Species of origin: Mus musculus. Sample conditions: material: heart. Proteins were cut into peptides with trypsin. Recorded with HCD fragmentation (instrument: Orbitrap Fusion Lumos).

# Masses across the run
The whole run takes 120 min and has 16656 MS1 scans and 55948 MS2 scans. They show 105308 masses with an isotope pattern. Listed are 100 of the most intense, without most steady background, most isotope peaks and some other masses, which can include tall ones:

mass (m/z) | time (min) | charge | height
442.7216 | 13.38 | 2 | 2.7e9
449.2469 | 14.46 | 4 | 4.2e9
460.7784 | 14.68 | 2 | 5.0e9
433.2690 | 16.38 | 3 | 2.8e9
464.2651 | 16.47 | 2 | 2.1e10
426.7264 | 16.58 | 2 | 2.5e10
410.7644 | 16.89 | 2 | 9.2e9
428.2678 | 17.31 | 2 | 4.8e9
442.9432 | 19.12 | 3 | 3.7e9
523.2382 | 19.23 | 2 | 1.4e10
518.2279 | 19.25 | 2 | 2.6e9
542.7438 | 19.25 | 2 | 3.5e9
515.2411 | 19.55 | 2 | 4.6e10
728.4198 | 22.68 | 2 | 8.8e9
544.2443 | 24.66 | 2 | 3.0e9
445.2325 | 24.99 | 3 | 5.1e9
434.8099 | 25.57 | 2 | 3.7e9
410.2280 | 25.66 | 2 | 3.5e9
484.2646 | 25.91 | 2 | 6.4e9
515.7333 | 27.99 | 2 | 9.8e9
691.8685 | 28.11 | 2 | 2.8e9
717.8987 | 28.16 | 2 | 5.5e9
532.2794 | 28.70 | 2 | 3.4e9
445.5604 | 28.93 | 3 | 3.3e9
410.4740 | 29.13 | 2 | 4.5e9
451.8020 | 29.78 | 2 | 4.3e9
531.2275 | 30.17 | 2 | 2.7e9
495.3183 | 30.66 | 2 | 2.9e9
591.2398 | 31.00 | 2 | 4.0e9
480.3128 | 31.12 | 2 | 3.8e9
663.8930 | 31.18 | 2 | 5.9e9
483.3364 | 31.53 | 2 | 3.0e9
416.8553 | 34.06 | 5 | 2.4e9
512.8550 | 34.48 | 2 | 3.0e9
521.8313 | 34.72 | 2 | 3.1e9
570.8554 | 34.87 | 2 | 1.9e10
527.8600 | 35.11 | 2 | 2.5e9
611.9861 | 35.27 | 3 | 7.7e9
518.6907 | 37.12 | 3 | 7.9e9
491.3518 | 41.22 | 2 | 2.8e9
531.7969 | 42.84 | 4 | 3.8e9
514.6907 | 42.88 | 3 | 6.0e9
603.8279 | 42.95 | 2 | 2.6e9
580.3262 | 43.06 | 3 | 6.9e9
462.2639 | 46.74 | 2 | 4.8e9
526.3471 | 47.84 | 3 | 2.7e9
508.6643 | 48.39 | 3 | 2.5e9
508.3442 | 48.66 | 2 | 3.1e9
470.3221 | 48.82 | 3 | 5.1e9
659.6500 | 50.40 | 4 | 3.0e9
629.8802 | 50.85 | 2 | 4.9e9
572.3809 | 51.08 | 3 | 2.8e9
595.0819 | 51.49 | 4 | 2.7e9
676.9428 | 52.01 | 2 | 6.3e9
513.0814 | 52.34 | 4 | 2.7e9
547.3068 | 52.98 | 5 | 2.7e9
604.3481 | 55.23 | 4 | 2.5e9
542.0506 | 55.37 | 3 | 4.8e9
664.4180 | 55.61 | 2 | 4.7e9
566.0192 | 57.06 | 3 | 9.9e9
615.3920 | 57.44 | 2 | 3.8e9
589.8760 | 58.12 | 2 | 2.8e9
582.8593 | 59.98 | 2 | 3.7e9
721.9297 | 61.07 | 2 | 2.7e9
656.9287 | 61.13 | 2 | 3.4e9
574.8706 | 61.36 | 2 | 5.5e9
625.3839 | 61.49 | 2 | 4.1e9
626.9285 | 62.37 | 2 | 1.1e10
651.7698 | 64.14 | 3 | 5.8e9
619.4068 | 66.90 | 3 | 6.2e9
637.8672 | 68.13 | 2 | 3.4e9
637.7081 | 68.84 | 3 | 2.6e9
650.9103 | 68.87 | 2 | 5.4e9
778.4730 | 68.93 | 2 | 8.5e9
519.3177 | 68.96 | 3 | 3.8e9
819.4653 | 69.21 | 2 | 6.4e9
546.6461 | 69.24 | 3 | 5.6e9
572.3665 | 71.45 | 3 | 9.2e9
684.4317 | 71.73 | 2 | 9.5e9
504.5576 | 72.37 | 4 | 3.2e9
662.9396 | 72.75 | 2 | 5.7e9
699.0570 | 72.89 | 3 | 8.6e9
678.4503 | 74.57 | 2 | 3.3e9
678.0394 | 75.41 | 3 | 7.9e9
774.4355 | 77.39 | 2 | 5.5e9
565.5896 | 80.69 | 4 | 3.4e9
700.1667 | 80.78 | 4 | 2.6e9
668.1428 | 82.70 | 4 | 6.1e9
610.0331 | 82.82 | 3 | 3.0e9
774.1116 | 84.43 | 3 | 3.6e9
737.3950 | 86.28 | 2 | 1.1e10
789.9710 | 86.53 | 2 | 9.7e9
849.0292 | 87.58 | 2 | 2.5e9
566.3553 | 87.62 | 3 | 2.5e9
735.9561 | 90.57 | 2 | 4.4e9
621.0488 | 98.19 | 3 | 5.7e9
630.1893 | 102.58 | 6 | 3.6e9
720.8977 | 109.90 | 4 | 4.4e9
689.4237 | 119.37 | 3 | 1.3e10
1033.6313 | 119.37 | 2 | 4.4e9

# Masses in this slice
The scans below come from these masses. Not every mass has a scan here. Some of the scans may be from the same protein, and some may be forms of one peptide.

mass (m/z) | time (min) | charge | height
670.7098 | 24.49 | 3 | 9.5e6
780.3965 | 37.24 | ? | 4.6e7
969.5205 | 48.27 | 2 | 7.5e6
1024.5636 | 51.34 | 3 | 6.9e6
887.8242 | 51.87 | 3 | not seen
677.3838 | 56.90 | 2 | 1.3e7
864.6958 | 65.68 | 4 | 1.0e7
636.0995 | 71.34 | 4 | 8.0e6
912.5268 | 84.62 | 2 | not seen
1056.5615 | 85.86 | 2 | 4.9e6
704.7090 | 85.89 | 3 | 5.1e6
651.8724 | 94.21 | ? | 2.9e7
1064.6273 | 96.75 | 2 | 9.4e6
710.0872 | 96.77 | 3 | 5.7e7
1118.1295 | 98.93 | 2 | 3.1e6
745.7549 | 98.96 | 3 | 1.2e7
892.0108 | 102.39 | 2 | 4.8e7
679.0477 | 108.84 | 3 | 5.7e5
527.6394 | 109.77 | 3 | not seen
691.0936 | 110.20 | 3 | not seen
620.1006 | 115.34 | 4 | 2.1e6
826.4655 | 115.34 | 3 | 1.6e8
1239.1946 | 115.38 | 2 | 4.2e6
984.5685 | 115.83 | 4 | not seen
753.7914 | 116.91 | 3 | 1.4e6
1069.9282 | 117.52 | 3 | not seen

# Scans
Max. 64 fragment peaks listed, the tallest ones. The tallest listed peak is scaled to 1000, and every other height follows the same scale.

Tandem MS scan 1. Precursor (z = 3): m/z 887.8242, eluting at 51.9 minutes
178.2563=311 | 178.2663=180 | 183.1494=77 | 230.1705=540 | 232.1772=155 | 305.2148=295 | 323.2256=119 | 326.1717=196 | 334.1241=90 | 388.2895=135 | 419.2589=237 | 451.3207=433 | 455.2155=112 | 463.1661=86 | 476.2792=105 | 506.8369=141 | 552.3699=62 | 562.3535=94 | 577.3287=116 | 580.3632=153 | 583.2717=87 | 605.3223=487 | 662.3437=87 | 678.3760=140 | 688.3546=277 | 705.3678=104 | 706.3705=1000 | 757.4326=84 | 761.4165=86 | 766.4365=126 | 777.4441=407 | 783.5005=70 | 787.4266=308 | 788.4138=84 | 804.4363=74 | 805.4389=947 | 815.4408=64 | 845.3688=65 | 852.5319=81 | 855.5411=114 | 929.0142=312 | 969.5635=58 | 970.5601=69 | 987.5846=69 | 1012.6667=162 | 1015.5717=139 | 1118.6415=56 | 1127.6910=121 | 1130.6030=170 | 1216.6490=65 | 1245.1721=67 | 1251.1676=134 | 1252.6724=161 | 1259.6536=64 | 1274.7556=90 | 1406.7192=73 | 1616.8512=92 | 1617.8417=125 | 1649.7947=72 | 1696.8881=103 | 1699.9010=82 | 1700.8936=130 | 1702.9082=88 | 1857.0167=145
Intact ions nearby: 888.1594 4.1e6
ID: (tmtpro)-NGETVPIDEQFDK(tmtpro)EK(tmtpro)
Estimated probability: 0.99
Source protein: Kinesin-1 heavy chain (Kif5b, Q61768)
Explained peaks:
mz,ion
305.21,whole tag
326.17,internal PID
419.26,b1
451.32,y1
455.22,internal PIDE
476.28,b2
506.84,y3++
562.35,y2-H2O
577.33,a3
580.36,y2
583.27,internal PIDEQ
605.32,b3
678.38,a4
688.35,b4-H2O
706.37,b4
757.43,y7-H2O++
766.44,y7++
777.44,a5
787.43,b5-H2O
788.41,b5-NH3
805.44,b5
815.44,y8-NH3++
929.01,y10++
987.58,a7
1012.67,y3
1015.57,b7
1127.69,y4
1130.60,b8
1259.65,b9
1274.76,y5
1649.79,b12
1857.02,y10

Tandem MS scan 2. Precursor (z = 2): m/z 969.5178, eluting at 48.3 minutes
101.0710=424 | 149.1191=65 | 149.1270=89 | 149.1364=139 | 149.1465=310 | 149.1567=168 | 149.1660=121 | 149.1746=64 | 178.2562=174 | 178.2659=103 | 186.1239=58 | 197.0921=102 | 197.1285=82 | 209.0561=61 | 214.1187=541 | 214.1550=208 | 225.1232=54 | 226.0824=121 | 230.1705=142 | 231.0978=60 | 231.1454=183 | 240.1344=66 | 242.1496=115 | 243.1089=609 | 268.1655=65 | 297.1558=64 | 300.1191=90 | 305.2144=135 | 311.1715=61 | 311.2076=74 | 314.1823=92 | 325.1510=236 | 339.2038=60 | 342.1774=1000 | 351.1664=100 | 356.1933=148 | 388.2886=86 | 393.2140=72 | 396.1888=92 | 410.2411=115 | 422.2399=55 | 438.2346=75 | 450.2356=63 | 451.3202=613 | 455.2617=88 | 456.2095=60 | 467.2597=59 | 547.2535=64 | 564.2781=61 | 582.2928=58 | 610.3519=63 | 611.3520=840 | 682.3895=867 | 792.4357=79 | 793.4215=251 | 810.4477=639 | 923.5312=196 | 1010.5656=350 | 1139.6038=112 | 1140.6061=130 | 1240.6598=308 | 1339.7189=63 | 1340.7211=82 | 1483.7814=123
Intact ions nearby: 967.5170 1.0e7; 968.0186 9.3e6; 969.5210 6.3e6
ID: VNQIGSVTESLQAC(cam)K(tmtpro)
Estimated probability: 0.50
Could also be: VNQIGSVTESIQAC(cam)K(tmtpro), probability 0.50
I/L variants: identical fragment masses.
Source protein: Beta-enolase (Eno3, P21550) (or a close relative)
Explained peaks, taking the likeliest candidate:
mz,ion
101.07,immonium Q
186.12,a2
197.09,b2-NH3
214.12,b2
214.16,internal QI-CO
231.10,internal TE
242.15,internal QI
243.11,internal NQ
305.21,whole tag
314.18,a3
325.15,b3-NH3
342.18,b3
356.19,internal NQI
438.23,b4-NH3
451.32,y1
455.26,b4
582.29,b6-NH3
611.35,y2
682.39,y3
792.44,y4-H2O
793.42,y4-NH3
810.45,y4
923.53,y5
1010.57,y6
1139.60,y7
1140.61,y7 isotope
1240.66,y8
1339.72,y9
1340.72,y9 isotope
1483.78,y11

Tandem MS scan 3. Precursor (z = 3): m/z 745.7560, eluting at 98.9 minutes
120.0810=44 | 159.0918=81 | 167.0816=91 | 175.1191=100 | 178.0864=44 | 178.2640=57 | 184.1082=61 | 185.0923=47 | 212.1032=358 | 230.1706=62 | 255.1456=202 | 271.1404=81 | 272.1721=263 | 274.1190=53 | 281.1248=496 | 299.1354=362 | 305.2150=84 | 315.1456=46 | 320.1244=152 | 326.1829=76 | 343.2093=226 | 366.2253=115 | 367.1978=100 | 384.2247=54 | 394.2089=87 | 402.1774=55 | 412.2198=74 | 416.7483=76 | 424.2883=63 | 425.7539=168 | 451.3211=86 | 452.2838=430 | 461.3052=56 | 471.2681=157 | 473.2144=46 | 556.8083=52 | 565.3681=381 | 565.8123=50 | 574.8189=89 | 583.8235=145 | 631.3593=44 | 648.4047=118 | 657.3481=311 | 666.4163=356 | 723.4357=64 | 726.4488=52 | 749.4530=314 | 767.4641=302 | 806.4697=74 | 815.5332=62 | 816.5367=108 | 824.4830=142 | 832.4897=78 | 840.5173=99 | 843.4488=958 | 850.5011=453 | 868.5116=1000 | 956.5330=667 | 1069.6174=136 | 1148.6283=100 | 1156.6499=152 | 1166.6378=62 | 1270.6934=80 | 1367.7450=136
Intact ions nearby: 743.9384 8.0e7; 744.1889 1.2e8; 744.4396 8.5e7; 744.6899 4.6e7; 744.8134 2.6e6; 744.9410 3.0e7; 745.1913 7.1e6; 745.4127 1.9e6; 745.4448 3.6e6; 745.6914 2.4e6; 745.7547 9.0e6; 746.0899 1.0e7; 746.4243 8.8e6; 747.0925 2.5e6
ID: (tmtpro)-FLTTTPNSLLVSWQAPR
Estimated probability: 0.99
Source protein: Fibronectin (Fn1, P11276)
Explained peaks:
mz,ion
120.08,immonium F
159.09,immonium W
175.12,y1
184.11,internal PN-CO
212.10,internal PN
255.15,y2-NH3
272.17,y2
274.12,internal SW
281.12,internal PNS-H2O
299.14,internal PNS
305.22,whole tag
315.15,internal WQ
326.18,y3-NH3
343.21,y3
402.18,internal SWQ
412.22,internal PNSL
424.29,a1
452.28,b1
471.27,y4
473.21,internal SWQA
565.37,b2
648.40,b3-H2O
657.35,y5
666.42,b3
749.45,b4-H2O
767.46,b4
840.52,a5
843.45,y7
850.50,b5-H2O
868.51,b5
956.53,y8
1069.62,y9
1148.63,b8-H2O
1156.65,y10
1166.64,b8
1270.69,y11
1367.75,y12

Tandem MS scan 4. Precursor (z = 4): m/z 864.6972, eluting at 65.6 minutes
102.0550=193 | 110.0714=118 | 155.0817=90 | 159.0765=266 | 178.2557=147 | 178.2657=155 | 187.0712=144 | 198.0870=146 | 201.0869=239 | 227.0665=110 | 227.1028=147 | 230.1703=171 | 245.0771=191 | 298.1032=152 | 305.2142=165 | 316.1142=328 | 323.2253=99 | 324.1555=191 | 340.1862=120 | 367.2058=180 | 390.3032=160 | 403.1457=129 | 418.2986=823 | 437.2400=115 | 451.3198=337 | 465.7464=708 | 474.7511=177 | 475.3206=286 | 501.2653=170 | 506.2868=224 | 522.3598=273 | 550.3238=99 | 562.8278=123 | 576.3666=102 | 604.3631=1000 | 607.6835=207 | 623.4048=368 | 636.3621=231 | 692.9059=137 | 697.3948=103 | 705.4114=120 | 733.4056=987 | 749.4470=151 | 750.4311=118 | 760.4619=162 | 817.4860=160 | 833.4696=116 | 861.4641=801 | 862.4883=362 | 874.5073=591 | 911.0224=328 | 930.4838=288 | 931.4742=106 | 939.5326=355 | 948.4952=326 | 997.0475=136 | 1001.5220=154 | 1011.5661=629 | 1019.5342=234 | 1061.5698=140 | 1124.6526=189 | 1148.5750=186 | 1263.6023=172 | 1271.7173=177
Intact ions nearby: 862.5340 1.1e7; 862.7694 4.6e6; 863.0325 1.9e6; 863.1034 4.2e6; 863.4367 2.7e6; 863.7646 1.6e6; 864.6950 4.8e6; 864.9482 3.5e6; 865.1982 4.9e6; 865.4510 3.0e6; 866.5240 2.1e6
ID: (tmtpro)-IGEEQSAEDAEDGPPELLFIHGGHTAK(tmtpro)
Estimated probability: 0.99
Source protein: Histone-binding protein RBBP7 (Rbbp7, Q60973)
Explained peaks:
mz,ion
102.06,immonium E
110.07,immonium H
155.08,internal GP
159.08,internal SA
187.07,internal GE
201.09,internal AE
227.07,internal ED-H2O
227.10,internal PE
245.08,internal ED
298.10,internal GEE-H2O
305.21,whole tag
316.11,internal GEE
324.16,internal PPE
340.19,internal PEL
390.30,a1
403.15,internal SAED
418.30,b1
437.24,internal PPEL
451.32,y1
475.32,b2
506.29,y7++
522.36,y2
550.32,internal PPELL
562.83,y8++
576.37,a3
604.36,b3
607.68,y14+++
623.40,y3
636.36,y9++
692.91,y10++
697.39,internal PPELLF
705.41,a4
733.41,b4
749.45,y11++
760.46,y4
817.49,y5
833.47,a5
861.46,b5
862.49,y13++
874.51,y6
911.02,y14++
930.48,b6-H2O
931.47,b6-NH3
939.53,y15++
948.50,b6
997.05,y16++
1001.52,b7-H2O
1011.57,y7
1019.53,b7
1061.57,y17++
1124.65,y8
1148.58,b8
1263.60,b9
1271.72,y9

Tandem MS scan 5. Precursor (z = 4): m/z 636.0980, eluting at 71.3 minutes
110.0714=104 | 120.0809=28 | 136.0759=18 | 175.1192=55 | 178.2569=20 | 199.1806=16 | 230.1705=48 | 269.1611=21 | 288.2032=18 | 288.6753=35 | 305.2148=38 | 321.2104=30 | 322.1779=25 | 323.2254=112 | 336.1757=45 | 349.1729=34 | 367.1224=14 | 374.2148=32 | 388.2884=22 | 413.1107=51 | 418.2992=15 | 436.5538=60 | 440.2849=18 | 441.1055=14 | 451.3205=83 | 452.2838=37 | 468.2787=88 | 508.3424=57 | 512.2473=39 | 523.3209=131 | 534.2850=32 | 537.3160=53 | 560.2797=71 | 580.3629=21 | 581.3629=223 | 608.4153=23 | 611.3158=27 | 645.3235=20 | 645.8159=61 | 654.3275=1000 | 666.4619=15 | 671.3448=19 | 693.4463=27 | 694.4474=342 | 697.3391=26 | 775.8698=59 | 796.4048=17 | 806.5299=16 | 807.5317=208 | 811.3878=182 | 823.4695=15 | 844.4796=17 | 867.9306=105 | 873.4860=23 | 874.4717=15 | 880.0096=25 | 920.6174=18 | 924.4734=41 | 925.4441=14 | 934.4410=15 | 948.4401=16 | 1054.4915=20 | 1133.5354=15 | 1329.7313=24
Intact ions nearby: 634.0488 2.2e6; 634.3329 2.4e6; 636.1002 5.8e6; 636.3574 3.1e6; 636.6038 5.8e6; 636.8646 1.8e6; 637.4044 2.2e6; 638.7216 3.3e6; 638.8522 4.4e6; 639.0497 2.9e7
ID: (tmtpro)-YLLLLAAGDPREEVHGEAQR
Estimated probability: 0.99
Source protein: Proteasome adapter and scaffold protein ECM29 (Ecpas, Q6PDI5)
Explained peaks:
mz,ion
110.07,immonium H
136.08,immonium Y
175.12,y1
305.21,whole tag
349.17,y6++
374.21,y3
436.55,y11+++
440.28,a1
468.28,b1
512.25,internal PREE
560.28,y5
581.36,b2
611.32,internal PREEV
645.32,y11-H2O++
645.82,y11-NH3++
654.33,y11++
694.45,b3
697.34,y6
775.87,y14++
796.40,y7
807.53,b4
811.39,y15++
867.93,y16++
873.49,b13++
920.62,b5
924.47,y17++
925.44,y8
1054.49,y9

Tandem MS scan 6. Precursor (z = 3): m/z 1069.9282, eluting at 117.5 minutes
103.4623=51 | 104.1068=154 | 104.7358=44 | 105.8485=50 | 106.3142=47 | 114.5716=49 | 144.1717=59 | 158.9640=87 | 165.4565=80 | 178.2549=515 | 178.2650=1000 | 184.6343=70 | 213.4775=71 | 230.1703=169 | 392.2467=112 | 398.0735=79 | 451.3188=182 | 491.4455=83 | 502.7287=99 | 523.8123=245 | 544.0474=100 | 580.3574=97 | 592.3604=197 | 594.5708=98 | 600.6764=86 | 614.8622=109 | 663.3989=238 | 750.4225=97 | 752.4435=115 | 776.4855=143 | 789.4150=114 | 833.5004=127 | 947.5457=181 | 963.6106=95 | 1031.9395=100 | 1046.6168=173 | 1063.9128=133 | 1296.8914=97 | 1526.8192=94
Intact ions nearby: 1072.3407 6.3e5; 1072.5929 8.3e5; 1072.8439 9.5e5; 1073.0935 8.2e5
ID: (tmtpro)-SLSALGNVISALAEGSTYVPYRDSK(tmtpro) isolated at M+1
Estimated probability: 0.90
Source protein: Kinesin-1 heavy chain (Kif5b, Q61768)
Explained peaks:
mz,ion
392.25,b1
451.32,y1
592.36,b3
663.40,b4
776.49,b5
833.50,b6
947.55,b7
1046.62,b8
1063.91,precursor-NH3+++

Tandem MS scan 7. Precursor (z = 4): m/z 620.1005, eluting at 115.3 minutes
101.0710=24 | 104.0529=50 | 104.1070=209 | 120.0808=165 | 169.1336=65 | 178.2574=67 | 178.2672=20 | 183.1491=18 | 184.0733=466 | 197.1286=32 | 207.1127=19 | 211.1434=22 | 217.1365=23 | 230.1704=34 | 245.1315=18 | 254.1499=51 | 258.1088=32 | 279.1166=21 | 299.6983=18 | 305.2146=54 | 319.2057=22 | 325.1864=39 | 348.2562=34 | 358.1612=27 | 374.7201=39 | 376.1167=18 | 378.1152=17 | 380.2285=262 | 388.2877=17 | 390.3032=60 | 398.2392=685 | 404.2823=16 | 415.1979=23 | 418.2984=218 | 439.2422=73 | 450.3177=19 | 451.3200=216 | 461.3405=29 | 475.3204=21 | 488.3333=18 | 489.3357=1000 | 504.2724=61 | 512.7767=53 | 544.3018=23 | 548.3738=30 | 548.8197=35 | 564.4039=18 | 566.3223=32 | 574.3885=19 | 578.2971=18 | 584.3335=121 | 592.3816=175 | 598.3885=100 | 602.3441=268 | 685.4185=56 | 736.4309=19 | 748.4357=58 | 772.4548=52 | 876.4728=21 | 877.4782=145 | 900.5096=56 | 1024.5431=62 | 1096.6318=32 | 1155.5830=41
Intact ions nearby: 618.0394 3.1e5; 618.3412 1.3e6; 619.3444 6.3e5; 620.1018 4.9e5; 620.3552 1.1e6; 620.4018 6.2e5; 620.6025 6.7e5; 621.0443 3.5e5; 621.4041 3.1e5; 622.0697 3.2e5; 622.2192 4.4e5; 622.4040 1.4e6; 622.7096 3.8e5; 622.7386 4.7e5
ID: (tmtpro)-LAMQEFMILPVGASSFK(tmtpro)
Estimated probability: 0.99
Source protein: Beta-enolase (Eno3, P21550)
Explained peaks:
mz,ion
101.07,immonium Q
104.05,immonium M
120.08,immonium F
169.13,internal PV-CO
183.15,internal LP-CO
197.13,internal PV
211.14,internal LP
217.14,internal MI-CO
245.13,internal MI
254.15,internal PVG
258.11,internal QE
279.12,internal FM
299.70,y2++
305.21,whole tag
325.19,internal PVGA
390.30,a1
418.30,b1
451.32,y1
461.34,a2
489.34,b2
548.82,y8++
592.38,a3
598.39,y2
685.42,y3
748.44,b4
772.45,y4
877.48,b5
900.51,y6
1024.54,b6
1096.63,y8
1155.58,b7

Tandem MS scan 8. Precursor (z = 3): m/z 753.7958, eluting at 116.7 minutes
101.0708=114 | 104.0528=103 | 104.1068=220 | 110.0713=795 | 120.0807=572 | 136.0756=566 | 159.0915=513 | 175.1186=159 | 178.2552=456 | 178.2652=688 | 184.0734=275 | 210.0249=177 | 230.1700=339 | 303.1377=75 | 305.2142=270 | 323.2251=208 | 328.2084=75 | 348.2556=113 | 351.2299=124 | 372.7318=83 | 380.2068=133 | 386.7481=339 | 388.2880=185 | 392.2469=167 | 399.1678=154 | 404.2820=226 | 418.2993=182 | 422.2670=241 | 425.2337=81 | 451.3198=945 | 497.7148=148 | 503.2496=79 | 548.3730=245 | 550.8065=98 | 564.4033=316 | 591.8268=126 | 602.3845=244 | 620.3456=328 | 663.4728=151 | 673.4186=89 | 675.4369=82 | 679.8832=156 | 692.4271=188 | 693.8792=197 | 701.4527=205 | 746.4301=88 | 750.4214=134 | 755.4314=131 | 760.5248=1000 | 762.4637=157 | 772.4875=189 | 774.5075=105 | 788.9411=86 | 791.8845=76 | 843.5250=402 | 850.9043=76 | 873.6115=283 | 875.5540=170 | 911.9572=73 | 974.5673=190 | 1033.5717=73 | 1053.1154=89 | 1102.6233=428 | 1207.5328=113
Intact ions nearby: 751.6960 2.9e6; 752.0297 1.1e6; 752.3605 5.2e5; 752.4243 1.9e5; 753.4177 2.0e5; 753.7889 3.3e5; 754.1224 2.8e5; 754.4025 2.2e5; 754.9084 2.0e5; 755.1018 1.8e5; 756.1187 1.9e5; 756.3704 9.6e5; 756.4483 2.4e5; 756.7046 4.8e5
ID: (tmtpro)-SPLVAAMQHFLPVLK(tmtpro)
Estimated probability: 0.90
Source protein: Importin-7 (Ipo7, Q9EPL8)
Explained peaks:
mz,ion
101.07,immonium Q
104.05,immonium M
110.07,immonium H
120.08,immonium F
305.21,whole tag
392.25,b1
451.32,y1
564.40,y2
602.38,b3
620.35,b9++
663.47,y3
693.88,b10++
701.45,b4
750.42,b11++
760.52,y4
772.49,b5
843.53,b6
873.61,y5
974.57,b7
1102.62,b8

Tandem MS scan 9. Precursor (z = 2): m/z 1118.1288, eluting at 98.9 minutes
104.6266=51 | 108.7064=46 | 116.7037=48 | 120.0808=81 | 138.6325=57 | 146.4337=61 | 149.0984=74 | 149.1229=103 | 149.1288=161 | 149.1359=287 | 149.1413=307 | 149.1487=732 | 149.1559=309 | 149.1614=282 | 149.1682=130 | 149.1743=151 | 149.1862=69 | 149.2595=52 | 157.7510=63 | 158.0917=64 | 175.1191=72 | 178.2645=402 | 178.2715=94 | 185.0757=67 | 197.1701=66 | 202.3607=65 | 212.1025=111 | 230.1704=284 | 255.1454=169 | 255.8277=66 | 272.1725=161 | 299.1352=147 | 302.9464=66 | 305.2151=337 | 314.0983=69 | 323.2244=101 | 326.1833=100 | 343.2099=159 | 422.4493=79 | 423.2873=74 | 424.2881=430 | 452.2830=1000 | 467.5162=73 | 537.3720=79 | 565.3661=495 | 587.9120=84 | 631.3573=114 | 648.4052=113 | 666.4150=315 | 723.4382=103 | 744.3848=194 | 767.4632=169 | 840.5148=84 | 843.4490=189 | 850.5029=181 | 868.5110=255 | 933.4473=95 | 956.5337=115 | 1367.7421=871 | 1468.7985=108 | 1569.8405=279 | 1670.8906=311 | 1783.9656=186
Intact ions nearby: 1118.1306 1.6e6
Same neutral mass as scan 3, at another charge and at about the same time. The peaks in common include that scan's b4, b5, y1, y2, y3, y7, y8 and y12.
ID: (tmtpro)-FLTTTPNSLLVSWQAPR
Estimated probability: 0.99
Source protein: Fibronectin (Fn1, P11276)
Explained peaks:
mz,ion
120.08,immonium F
158.09,y1-NH3
175.12,y1
212.10,internal PN
255.15,y2-NH3
272.17,y2
299.14,internal PNS
305.22,whole tag
326.18,y3-NH3
343.21,y3
424.29,a1
452.28,b1
537.37,a2
565.37,b2
648.41,b3-H2O
666.42,b3
744.38,y6
767.46,b4
840.51,a5
843.45,y7
850.50,b5-H2O
868.51,b5
956.53,y8
1367.74,y12
1468.80,y13
1569.84,y14
1670.89,y15
1783.97,y16

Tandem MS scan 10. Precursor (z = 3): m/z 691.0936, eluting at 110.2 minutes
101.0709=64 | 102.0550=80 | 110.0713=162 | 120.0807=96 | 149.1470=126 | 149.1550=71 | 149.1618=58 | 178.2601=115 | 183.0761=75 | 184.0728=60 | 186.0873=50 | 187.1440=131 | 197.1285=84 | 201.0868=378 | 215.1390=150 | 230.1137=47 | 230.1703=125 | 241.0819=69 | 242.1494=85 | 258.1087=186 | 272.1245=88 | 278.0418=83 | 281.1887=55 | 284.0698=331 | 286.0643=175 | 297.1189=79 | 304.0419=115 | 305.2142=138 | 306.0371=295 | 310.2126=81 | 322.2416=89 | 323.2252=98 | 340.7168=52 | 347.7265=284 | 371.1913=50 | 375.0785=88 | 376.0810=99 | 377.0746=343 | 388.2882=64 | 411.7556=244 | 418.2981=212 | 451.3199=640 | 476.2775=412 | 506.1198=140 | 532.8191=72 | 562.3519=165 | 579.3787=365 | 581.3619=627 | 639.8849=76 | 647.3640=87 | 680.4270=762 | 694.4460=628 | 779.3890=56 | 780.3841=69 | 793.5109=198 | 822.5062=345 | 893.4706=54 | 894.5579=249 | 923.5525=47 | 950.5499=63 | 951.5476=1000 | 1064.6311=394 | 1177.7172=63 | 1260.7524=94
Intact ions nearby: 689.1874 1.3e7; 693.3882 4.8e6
ID: (tmtpro)-LYLQELITITQK(tmtpro)
Estimated probability: 0.99
Source protein: Proteasome adapter and scaffold protein ECM29 (Ecpas, Q6PDI5)
Explained peaks:
mz,ion
101.07,immonium Q
102.06,immonium E
187.14,internal IT-CO
197.13,internal IT-H2O
215.14,internal IT
230.11,internal TQ
242.15,internal LQ
258.11,internal QE
305.21,whole tag
340.72,y3++
371.19,internal LQE
418.30,b1
451.32,y1
562.35,y2-NH3
579.38,y2
581.36,b2
680.43,y3
694.45,b3
793.51,y4
822.51,b4
894.56,y5
923.55,a5
951.55,b5
1064.63,b6
1177.72,b7
1260.75,b8-H2O

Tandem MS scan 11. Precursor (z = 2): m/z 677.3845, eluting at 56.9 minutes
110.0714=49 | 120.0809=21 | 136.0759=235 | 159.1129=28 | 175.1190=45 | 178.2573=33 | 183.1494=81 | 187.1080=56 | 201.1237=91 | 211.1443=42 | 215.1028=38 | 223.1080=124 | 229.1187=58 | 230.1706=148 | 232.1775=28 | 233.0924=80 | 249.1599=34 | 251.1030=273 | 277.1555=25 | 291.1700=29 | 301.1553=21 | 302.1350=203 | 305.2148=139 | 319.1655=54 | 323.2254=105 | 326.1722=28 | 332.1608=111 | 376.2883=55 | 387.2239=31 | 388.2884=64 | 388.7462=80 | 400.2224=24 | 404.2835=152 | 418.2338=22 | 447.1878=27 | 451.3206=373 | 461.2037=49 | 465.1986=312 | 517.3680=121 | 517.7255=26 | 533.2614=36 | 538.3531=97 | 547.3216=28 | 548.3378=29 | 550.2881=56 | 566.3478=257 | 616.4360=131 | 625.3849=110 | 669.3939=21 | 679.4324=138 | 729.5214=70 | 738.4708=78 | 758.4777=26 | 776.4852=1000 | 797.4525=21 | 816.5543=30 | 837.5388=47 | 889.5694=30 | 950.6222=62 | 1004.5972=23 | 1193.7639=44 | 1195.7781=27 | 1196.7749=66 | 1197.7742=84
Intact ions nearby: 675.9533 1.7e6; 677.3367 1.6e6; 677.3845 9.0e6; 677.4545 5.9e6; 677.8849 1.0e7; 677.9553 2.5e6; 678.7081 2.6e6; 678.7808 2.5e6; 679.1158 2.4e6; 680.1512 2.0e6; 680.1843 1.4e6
ID: YSVDIPLDK(tmtpro)
Estimated probability: 0.99
Source protein: Large ribosomal subunit protein eL27 (Rpl27, P61358)
Explained peaks:
mz,ion
136.08,immonium Y
159.11,internal SV-CO
183.15,internal IP-CO
187.11,internal SV
201.12,internal DI-CO
211.14,internal IP
215.10,internal VD
223.11,a2
229.12,internal DI
233.09,b2-H2O
251.10,b2
302.14,internal SVD
305.21,whole tag
326.17,internal DIP
332.16,b3-H2O
388.75,y4++
447.19,b4-H2O
451.32,y1
465.20,b4
548.34,y2-H2O
566.35,y2
679.43,y3
758.48,y4-H2O
776.49,y4
889.57,y5
1004.60,y6

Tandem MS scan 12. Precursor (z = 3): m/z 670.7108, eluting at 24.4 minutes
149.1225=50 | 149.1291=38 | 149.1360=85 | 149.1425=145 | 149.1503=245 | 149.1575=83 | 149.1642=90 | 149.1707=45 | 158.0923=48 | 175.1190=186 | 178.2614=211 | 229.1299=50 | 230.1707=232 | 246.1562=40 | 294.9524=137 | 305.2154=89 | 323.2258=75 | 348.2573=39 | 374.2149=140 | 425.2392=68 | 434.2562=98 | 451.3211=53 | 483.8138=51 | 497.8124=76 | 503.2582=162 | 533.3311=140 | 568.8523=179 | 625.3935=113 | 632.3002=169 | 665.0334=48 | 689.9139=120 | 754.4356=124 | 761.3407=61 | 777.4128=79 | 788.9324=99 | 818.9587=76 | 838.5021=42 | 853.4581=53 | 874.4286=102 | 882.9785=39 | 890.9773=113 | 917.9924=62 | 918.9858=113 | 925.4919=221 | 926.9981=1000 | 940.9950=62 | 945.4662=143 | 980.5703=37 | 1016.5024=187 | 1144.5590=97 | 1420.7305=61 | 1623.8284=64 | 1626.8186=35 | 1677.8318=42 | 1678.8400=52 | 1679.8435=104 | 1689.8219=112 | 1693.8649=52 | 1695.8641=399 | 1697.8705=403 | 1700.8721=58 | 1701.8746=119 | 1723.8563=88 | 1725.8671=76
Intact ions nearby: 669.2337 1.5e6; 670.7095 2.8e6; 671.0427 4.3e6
ID: (tmtpro)-EK(tmtpro)QAALEEEQAR
Estimated probability: 0.99
Source protein: Phosphatidylinositol-binding clathrin assembly protein (Picalm, Q7M6Y3)
Explained peaks:
mz,ion
158.09,y1-NH3
175.12,y1
229.13,y2-NH3
246.16,y2
305.22,whole tag
374.21,y3
434.26,b1
497.81,b3++
503.26,y4
533.33,b4++
568.85,b5++
625.39,b6++
632.30,y5
665.03,precursor-NH3+++
689.91,b7++
754.44,b8++
761.34,y6
788.93,y11++
818.96,b9++
874.43,y7
882.98,b10++
945.47,y8
1016.50,y9
1144.56,y10

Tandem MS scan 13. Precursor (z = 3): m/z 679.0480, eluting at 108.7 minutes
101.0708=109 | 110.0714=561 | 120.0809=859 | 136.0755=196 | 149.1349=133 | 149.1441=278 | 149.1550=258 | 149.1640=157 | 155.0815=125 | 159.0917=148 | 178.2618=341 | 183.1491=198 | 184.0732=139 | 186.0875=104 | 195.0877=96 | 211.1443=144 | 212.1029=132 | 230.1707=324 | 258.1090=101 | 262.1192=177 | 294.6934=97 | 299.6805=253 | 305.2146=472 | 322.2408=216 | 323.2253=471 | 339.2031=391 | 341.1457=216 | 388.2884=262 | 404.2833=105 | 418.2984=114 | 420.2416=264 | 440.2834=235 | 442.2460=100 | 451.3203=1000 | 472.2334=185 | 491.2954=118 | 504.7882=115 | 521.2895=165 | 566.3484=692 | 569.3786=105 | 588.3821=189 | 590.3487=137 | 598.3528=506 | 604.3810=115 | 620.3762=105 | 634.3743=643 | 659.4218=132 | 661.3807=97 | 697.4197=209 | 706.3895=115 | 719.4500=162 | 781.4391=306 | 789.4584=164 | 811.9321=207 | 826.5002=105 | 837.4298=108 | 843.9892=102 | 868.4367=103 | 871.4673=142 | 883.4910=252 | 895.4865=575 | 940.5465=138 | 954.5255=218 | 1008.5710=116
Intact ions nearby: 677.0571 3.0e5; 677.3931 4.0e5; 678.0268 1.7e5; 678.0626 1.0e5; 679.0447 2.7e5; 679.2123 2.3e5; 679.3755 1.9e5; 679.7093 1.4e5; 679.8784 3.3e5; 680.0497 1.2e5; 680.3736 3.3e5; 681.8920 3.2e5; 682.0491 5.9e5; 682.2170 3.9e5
ID: (tmtpro)-N(deam)TLFNLSNFLDK(tmtpro)
Estimated probability: 0.99
Source protein: Phosphatidylinositol-binding clathrin assembly protein (Picalm, Q7M6Y3) (or a close relative)
Explained peaks:
mz,ion
120.08,immonium F
305.21,whole tag
420.24,b1
451.32,y1
521.29,b2
566.35,y2
634.37,b3
781.44,b4
826.50,y4
895.49,b5
940.55,y5
1008.57,b6

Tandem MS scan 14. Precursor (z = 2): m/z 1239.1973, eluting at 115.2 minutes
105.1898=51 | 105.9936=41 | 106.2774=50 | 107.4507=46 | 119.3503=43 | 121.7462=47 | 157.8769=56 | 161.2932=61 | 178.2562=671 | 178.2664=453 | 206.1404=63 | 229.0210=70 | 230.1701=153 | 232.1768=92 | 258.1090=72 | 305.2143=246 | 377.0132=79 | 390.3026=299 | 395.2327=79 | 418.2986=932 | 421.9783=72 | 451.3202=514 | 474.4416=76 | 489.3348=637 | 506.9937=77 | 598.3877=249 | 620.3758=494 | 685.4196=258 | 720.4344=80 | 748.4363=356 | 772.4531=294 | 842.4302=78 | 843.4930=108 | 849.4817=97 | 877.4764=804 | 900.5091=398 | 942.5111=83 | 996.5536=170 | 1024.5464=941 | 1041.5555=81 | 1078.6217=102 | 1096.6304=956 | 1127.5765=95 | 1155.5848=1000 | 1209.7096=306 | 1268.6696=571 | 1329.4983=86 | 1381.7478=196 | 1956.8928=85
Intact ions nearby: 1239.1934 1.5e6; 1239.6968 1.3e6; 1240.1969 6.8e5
The same neutral mass as scan 7, in a different charge state and at about the same time. Shared peaks include that scan's b6, b7, y1, y2, y3, y4, y6 and y8.
ID: (tmtpro)-LAMQEFMILPVGASSFK(tmtpro)
Estimated probability: 0.99
Source protein: Beta-enolase (Eno3, P21550)
Explained peaks:
mz,ion
258.11,internal QE
305.21,whole tag
390.30,a1
418.30,b1
451.32,y1
489.33,b2
598.39,y2
620.38,b3
685.42,y3
720.43,a4
748.44,b4
772.45,y4
843.49,y5
849.48,a5
877.48,b5
900.51,y6
996.55,a6
1024.55,b6
1078.62,y8-H2O
1096.63,y8
1155.58,b7
1209.71,y9
1268.67,b8
1381.75,b9

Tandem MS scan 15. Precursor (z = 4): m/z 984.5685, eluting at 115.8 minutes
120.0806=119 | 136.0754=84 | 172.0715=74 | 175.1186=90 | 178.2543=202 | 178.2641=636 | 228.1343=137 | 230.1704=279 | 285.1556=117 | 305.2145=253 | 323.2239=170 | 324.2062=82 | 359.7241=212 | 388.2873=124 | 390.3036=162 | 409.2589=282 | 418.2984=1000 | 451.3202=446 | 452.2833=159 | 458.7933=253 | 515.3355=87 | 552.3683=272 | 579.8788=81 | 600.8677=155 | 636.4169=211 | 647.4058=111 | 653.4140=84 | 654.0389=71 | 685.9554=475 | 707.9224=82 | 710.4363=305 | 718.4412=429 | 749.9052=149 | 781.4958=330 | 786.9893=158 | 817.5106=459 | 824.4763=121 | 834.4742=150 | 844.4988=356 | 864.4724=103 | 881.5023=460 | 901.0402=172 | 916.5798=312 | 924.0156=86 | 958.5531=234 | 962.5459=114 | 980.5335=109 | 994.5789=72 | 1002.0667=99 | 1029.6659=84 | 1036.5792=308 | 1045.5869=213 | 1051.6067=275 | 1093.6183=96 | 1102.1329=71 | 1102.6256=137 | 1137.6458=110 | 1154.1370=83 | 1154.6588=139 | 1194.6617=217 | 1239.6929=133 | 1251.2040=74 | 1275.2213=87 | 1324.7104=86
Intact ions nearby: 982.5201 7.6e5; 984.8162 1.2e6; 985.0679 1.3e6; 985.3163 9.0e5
ID: (tmtpro)-LPPNK(tmtpro)LVSDDLDSSLANLVGNLGIGNGTTK(tmtpro)
Estimated probability: 0.99
Source protein: Phosphatidylinositol-binding clathrin assembly protein (Picalm, Q7M6Y3)
Explained peaks:
mz,ion
172.07,internal GN
228.13,internal NL
285.16,internal GNL
305.21,whole tag
390.30,a1
418.30,b1
451.32,y1
552.37,y2
579.88,b5++
636.42,b6++
653.41,y3
685.96,b7++
710.44,y4
786.99,b9++
824.48,y5
844.50,b10++
864.47,y6-NH3
881.50,y6
901.04,b11++
958.55,b12++
994.58,y7
1002.07,b13++
1036.58,b14-H2O++
1045.59,b14++
1051.61,y8
1093.62,b15-NH3++
1102.13,b15++
1102.63,b15++ isotope
1137.65,b16++
1194.66,b17++
1251.20,b18++
Looks chimeric with: (tmtpro)-GITAAVVINGSVAAVGNTISYK(tmtpro)DETIPPVSLLR, charge 4, m/z 984.32; its peaks: y1 175.12, b4 647.41, b5 718.44, y7 781.50, b6 817.51, b7 916.58, b8 1029.67, y11 1239.69

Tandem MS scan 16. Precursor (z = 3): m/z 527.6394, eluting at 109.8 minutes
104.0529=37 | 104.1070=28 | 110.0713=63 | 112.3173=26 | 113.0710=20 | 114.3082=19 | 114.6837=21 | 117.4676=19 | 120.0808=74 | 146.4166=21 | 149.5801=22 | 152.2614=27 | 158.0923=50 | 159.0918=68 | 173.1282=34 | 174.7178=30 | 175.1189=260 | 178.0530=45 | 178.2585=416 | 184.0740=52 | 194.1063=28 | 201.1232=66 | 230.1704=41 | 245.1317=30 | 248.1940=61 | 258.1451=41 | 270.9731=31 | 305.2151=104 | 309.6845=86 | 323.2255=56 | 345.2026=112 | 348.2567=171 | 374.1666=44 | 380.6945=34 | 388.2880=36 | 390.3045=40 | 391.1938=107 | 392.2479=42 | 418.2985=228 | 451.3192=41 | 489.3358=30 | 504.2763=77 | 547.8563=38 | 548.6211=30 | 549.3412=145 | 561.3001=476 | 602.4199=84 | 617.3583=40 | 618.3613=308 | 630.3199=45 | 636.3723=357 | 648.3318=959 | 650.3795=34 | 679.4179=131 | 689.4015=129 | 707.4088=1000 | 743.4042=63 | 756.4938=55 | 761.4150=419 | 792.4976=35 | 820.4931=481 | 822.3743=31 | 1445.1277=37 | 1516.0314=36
ID: (tmtpro)-LMSALLSGLTDR
Estimated probability: 0.99
Source protein: Proteasome adapter and scaffold protein ECM29 (Ecpas, Q6PDI5)
Explained peaks:
mz,ion
104.05,immonium M
158.09,y1-NH3
173.13,internal LS-CO
175.12,y1
201.12,internal LS
258.15,internal LSG
305.22,whole tag
374.17,y3-NH3
390.30,a1
391.19,y3
418.30,b1
504.28,y4
549.34,b2
561.30,y5
618.36,b3-H2O
630.32,y6-H2O
636.37,b3
648.33,y6
679.42,a4
689.40,b4-H2O
707.41,b4
743.40,y7-H2O
761.42,y7
792.50,a5
820.49,b5

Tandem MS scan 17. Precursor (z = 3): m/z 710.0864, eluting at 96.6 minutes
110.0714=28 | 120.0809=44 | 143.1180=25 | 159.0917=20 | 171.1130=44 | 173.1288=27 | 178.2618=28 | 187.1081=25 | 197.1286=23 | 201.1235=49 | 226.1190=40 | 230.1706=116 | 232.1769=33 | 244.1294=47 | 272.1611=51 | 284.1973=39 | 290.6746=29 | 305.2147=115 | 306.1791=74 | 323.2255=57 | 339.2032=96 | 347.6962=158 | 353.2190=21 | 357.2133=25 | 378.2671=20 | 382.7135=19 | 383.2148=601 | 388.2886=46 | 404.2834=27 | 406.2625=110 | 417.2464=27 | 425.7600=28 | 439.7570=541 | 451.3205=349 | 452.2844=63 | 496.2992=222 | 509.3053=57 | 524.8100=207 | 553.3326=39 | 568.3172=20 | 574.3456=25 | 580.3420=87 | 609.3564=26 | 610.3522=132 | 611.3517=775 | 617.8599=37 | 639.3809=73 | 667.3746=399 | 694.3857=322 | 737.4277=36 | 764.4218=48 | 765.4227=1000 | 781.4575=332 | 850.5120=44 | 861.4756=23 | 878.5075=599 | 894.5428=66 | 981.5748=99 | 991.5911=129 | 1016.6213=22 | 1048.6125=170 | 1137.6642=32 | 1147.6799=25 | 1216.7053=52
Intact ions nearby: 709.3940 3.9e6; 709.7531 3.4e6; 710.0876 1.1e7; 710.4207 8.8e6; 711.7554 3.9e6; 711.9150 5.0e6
ID: (tmtpro)-FGANAILGVSLAVC(cam)K(tmtpro)
Estimated probability: 0.99
Source protein: Beta-enolase (Eno3, P21550) (or a close relative)
Explained peaks:
mz,ion
120.08,immonium F
143.12,internal LG-CO
171.11,internal LG
173.13,internal SL-CO
187.11,internal VS
201.12,internal SL
226.12,internal GVS-H2O
244.13,internal GVS
272.16,internal SLA
284.20,internal ILG
305.21,whole tag
306.18,y2++
357.21,internal LGVS
451.32,y1
452.28,b1
509.31,b2
580.34,b3
611.35,y2
694.39,b4
737.43,a5
765.42,b5
781.46,y4
850.51,a6
861.48,b6-NH3
878.51,b6
894.54,y5
981.57,y6
991.59,b7
1048.61,b8
1137.66,y8
1147.68,b9
1216.71,b10-H2O

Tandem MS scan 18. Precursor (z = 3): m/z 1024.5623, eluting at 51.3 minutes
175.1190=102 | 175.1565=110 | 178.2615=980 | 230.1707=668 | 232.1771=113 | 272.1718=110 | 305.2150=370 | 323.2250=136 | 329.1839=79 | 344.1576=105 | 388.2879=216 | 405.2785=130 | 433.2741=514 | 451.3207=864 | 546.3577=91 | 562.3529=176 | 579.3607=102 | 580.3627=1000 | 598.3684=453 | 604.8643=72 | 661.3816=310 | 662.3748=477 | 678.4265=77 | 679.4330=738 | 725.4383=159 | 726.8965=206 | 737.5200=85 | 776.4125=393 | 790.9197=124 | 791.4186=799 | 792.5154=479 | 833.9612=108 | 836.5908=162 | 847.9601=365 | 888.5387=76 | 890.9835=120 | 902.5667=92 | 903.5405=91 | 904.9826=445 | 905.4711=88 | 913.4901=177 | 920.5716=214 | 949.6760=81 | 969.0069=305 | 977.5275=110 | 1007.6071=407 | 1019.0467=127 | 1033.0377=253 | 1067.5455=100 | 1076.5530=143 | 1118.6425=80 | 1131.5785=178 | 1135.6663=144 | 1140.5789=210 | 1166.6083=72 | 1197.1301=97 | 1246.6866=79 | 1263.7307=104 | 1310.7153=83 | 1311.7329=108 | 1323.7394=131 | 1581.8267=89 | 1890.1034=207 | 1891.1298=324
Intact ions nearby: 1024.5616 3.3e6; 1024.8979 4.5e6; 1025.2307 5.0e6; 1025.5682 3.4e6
ID: (tmtpro)-QLDDK(tmtpro)DEEINQQSQLVEK(tmtpro)
Estimated probability: 0.99
Source protein: Kinesin-1 heavy chain (Kif5b, Q61768)
Explained peaks:
mz,ion
305.22,whole tag
329.18,internal SQL
344.16,internal QQS
405.28,a1
433.27,b1
451.32,y1
546.36,b2
562.35,y2-H2O
580.36,y2
604.86,b5++
661.38,b3
662.37,b6++
679.43,y3
726.90,b7++
776.41,b4
791.42,b8++
792.52,y4
847.96,b9++
902.57,y5-H2O
903.54,y5-NH3
904.98,b10++
920.57,y5
969.01,b11++
1007.61,y6
1033.04,b12++
1067.55,b13-H2O++
1076.55,b13++
1118.64,y7-NH3
1131.58,b14-H2O++
1135.67,y7
1140.58,b14++
1197.13,b15++
1263.73,y8
1323.74,b6
1581.83,b8

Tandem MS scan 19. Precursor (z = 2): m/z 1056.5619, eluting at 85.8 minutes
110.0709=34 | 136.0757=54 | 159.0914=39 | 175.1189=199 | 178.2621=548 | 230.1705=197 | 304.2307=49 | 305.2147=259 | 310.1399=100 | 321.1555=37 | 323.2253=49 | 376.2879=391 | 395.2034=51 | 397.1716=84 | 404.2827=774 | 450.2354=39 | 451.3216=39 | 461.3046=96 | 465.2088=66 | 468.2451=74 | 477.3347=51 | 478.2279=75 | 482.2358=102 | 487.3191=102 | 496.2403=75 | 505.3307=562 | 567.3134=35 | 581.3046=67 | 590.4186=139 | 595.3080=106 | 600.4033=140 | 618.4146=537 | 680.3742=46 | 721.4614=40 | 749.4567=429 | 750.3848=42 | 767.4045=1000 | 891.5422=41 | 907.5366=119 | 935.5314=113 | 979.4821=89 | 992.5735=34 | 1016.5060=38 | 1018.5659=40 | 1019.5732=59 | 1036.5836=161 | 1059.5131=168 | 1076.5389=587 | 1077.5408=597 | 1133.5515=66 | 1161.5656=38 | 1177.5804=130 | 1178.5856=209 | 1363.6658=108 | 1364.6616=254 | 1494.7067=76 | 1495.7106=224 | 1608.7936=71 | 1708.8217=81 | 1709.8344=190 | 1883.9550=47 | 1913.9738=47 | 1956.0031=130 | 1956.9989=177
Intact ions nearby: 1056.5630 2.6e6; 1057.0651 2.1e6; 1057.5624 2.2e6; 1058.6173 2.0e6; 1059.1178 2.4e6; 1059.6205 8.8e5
ID: (tmtpro)-VTIMWTPPDSVVSGYR
Estimated probability: 0.99
Source protein: Fibronectin (Fn1, P11276)
Explained peaks:
mz,ion
136.08,immonium Y
159.09,immonium W
175.12,y1
305.21,whole tag
310.14,internal PPD
321.16,y2-NH3
376.29,a1
395.20,y3
397.17,internal PPDS
404.28,b1
465.21,y4-NH3
477.33,a2
482.24,y4
487.32,b2-H2O
496.24,internal PPDSV
505.33,b2
581.30,y5
590.42,a3
595.31,internal PPDSVV
600.40,b3-H2O
618.41,b3
680.37,y6
721.46,a4
749.46,b4
750.38,y7-NH3
767.40,y7
907.54,a5
935.53,b5
979.48,y9
1018.57,b6-H2O
1036.58,b6
1059.51,y10-NH3
1076.54,y10
1077.54,y10 isotope
1177.58,y11
1363.67,y12
1494.71,y13
1708.82,y15

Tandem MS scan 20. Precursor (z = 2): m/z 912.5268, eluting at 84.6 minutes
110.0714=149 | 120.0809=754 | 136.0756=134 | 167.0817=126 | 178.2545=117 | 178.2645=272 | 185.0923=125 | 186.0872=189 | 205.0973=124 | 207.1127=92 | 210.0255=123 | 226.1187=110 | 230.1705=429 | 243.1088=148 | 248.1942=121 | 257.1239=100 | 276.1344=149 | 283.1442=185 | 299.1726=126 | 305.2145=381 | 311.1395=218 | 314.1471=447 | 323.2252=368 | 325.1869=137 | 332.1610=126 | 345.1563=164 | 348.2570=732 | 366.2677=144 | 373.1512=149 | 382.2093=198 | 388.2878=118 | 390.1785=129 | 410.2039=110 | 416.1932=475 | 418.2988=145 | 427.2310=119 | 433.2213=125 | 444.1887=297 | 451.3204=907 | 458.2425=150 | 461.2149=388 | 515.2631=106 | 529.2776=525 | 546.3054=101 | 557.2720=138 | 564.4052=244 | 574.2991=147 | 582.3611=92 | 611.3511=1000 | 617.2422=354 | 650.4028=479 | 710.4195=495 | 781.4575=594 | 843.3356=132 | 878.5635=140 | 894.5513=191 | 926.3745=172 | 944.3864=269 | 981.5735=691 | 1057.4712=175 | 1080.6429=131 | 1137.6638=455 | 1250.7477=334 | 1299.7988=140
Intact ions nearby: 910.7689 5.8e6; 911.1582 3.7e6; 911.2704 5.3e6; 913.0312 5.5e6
Compared with scan 17, this peptide measures about 304.20 Da lighter. Shared peaks include that scan's y1, y2, y4, y6 and y8. Shifted by that mass: that scan's b4 to 390.18, b5 to 461.21, b6 to 574.30.
ID: FGANAILGVSLAVC(cam)K(tmtpro)
Estimated probability: 0.99
Source protein: Beta-enolase (Eno3, P21550) (or a close relative)
Explained peaks:
mz,ion
120.08,immonium F
186.09,internal AN
205.10,b2
243.11,internal GAN
257.12,internal ANA
276.13,b3
299.17,internal NAI
305.21,whole tag
314.15,internal GANA
373.15,b4-NH3
390.18,b4
433.22,a5
444.19,b5-NH3
451.32,y1
461.21,b5
546.31,a6
557.27,b6-NH3
574.30,b6
611.35,y2
710.42,y3
781.46,y4
981.57,y6
1080.64,y7
1137.66,y8
1250.75,y9

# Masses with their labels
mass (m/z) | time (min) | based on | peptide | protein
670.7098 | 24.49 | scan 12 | (tmtpro)-EK(tmtpro)QAALEEEQAR | Picalm
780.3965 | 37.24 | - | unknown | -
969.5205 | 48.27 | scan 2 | VNQIGSVTESLQAC(cam)K(tmtpro) (I or L uncertain) | Eno3 (or a close relative)
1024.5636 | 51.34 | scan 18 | (tmtpro)-QLDDK(tmtpro)DEEINQQSQLVEK(tmtpro) | Kif5b
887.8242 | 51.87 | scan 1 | (tmtpro)-NGETVPIDEQFDK(tmtpro)EK(tmtpro) | Kif5b
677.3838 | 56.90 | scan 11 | YSVDIPLDK(tmtpro) | Rpl27
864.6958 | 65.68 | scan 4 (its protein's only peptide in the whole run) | (tmtpro)-IGEEQSAEDAEDGPPELLFIHGGHTAK(tmtpro) | Rbbp7 (rests on one peptide)
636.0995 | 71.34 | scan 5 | (tmtpro)-YLLLLAAGDPREEVHGEAQR | Ecpas
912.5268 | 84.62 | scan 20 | FGANAILGVSLAVC(cam)K(tmtpro) | Eno3 (or a close relative)
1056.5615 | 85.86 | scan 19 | (tmtpro)-VTIMWTPPDSVVSGYR | Fn1
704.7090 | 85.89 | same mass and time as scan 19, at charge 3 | (tmtpro)-VTIMWTPPDSVVSGYR | Fn1
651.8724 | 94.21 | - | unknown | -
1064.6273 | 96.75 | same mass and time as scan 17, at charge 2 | (tmtpro)-FGANAILGVSLAVC(cam)K(tmtpro) | Eno3 (or a close relative)
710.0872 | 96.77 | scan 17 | (tmtpro)-FGANAILGVSLAVC(cam)K(tmtpro) | Eno3 (or a close relative)
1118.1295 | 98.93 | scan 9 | (tmtpro)-FLTTTPNSLLVSWQAPR | Fn1
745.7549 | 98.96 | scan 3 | (tmtpro)-FLTTTPNSLLVSWQAPR | Fn1
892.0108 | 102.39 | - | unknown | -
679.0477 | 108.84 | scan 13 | (tmtpro)-N(deam)TLFNLSNFLDK(tmtpro) | Picalm (or a close relative)
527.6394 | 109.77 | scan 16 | (tmtpro)-LMSALLSGLTDR | Ecpas
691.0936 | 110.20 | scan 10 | (tmtpro)-LYLQELITITQK(tmtpro) | Ecpas
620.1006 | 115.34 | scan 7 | (tmtpro)-LAMQEFMILPVGASSFK(tmtpro) | Eno3
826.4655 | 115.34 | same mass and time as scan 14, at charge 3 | (tmtpro)-LAMQEFMILPVGASSFK(tmtpro) | Eno3
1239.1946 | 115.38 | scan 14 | (tmtpro)-LAMQEFMILPVGASSFK(tmtpro) | Eno3
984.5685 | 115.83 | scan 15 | (tmtpro)-LPPNK(tmtpro)LVSDDLDSSLANLVGNLGIGNGTTK(tmtpro) | Picalm
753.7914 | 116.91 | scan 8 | (tmtpro)-SPLVAAMQHFLPVLK(tmtpro) | Ipo7
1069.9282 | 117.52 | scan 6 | (tmtpro)-SLSALGNVISALAEGSTYVPYRDSK(tmtpro) isolated at M+1 | Kif5b

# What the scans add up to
- Scans 1, 6 and 18: 3 peptides of Kinesin-1 heavy chain (Kif5b, Q61768). These scans cover residues 257-281, 370-384 and 431-448 of its 963 residues.
- Scans 2, 7, 14, 17 and 20: 3 peptides of Beta-enolase (Eno3, P21550). These scans cover residues 106-120, 163-179 and 344-358 of its 434 residues. 2 of the peptides could also come from a close relative.
- Scans 3, 9 and 19: 2 peptides of Fibronectin (Fn1, P11276). These scans cover residues 922-937 and 2001-2017 of its 2477 residues.
- Scans 5, 10 and 16: 3 peptides of Proteasome adapter and scaffold protein ECM29 (Ecpas, Q6PDI5). These scans cover residues 512-531, 1396-1407 and 1518-1529 of its 1840 residues.
- Scans 12, 13 and 15: 3 peptides of Phosphatidylinositol-binding clathrin assembly protein (Picalm, Q7M6Y3). These scans cover residues 101-112, 323-334 and 530-559 of its 660 residues. 1 of the peptides could also come from a close relative.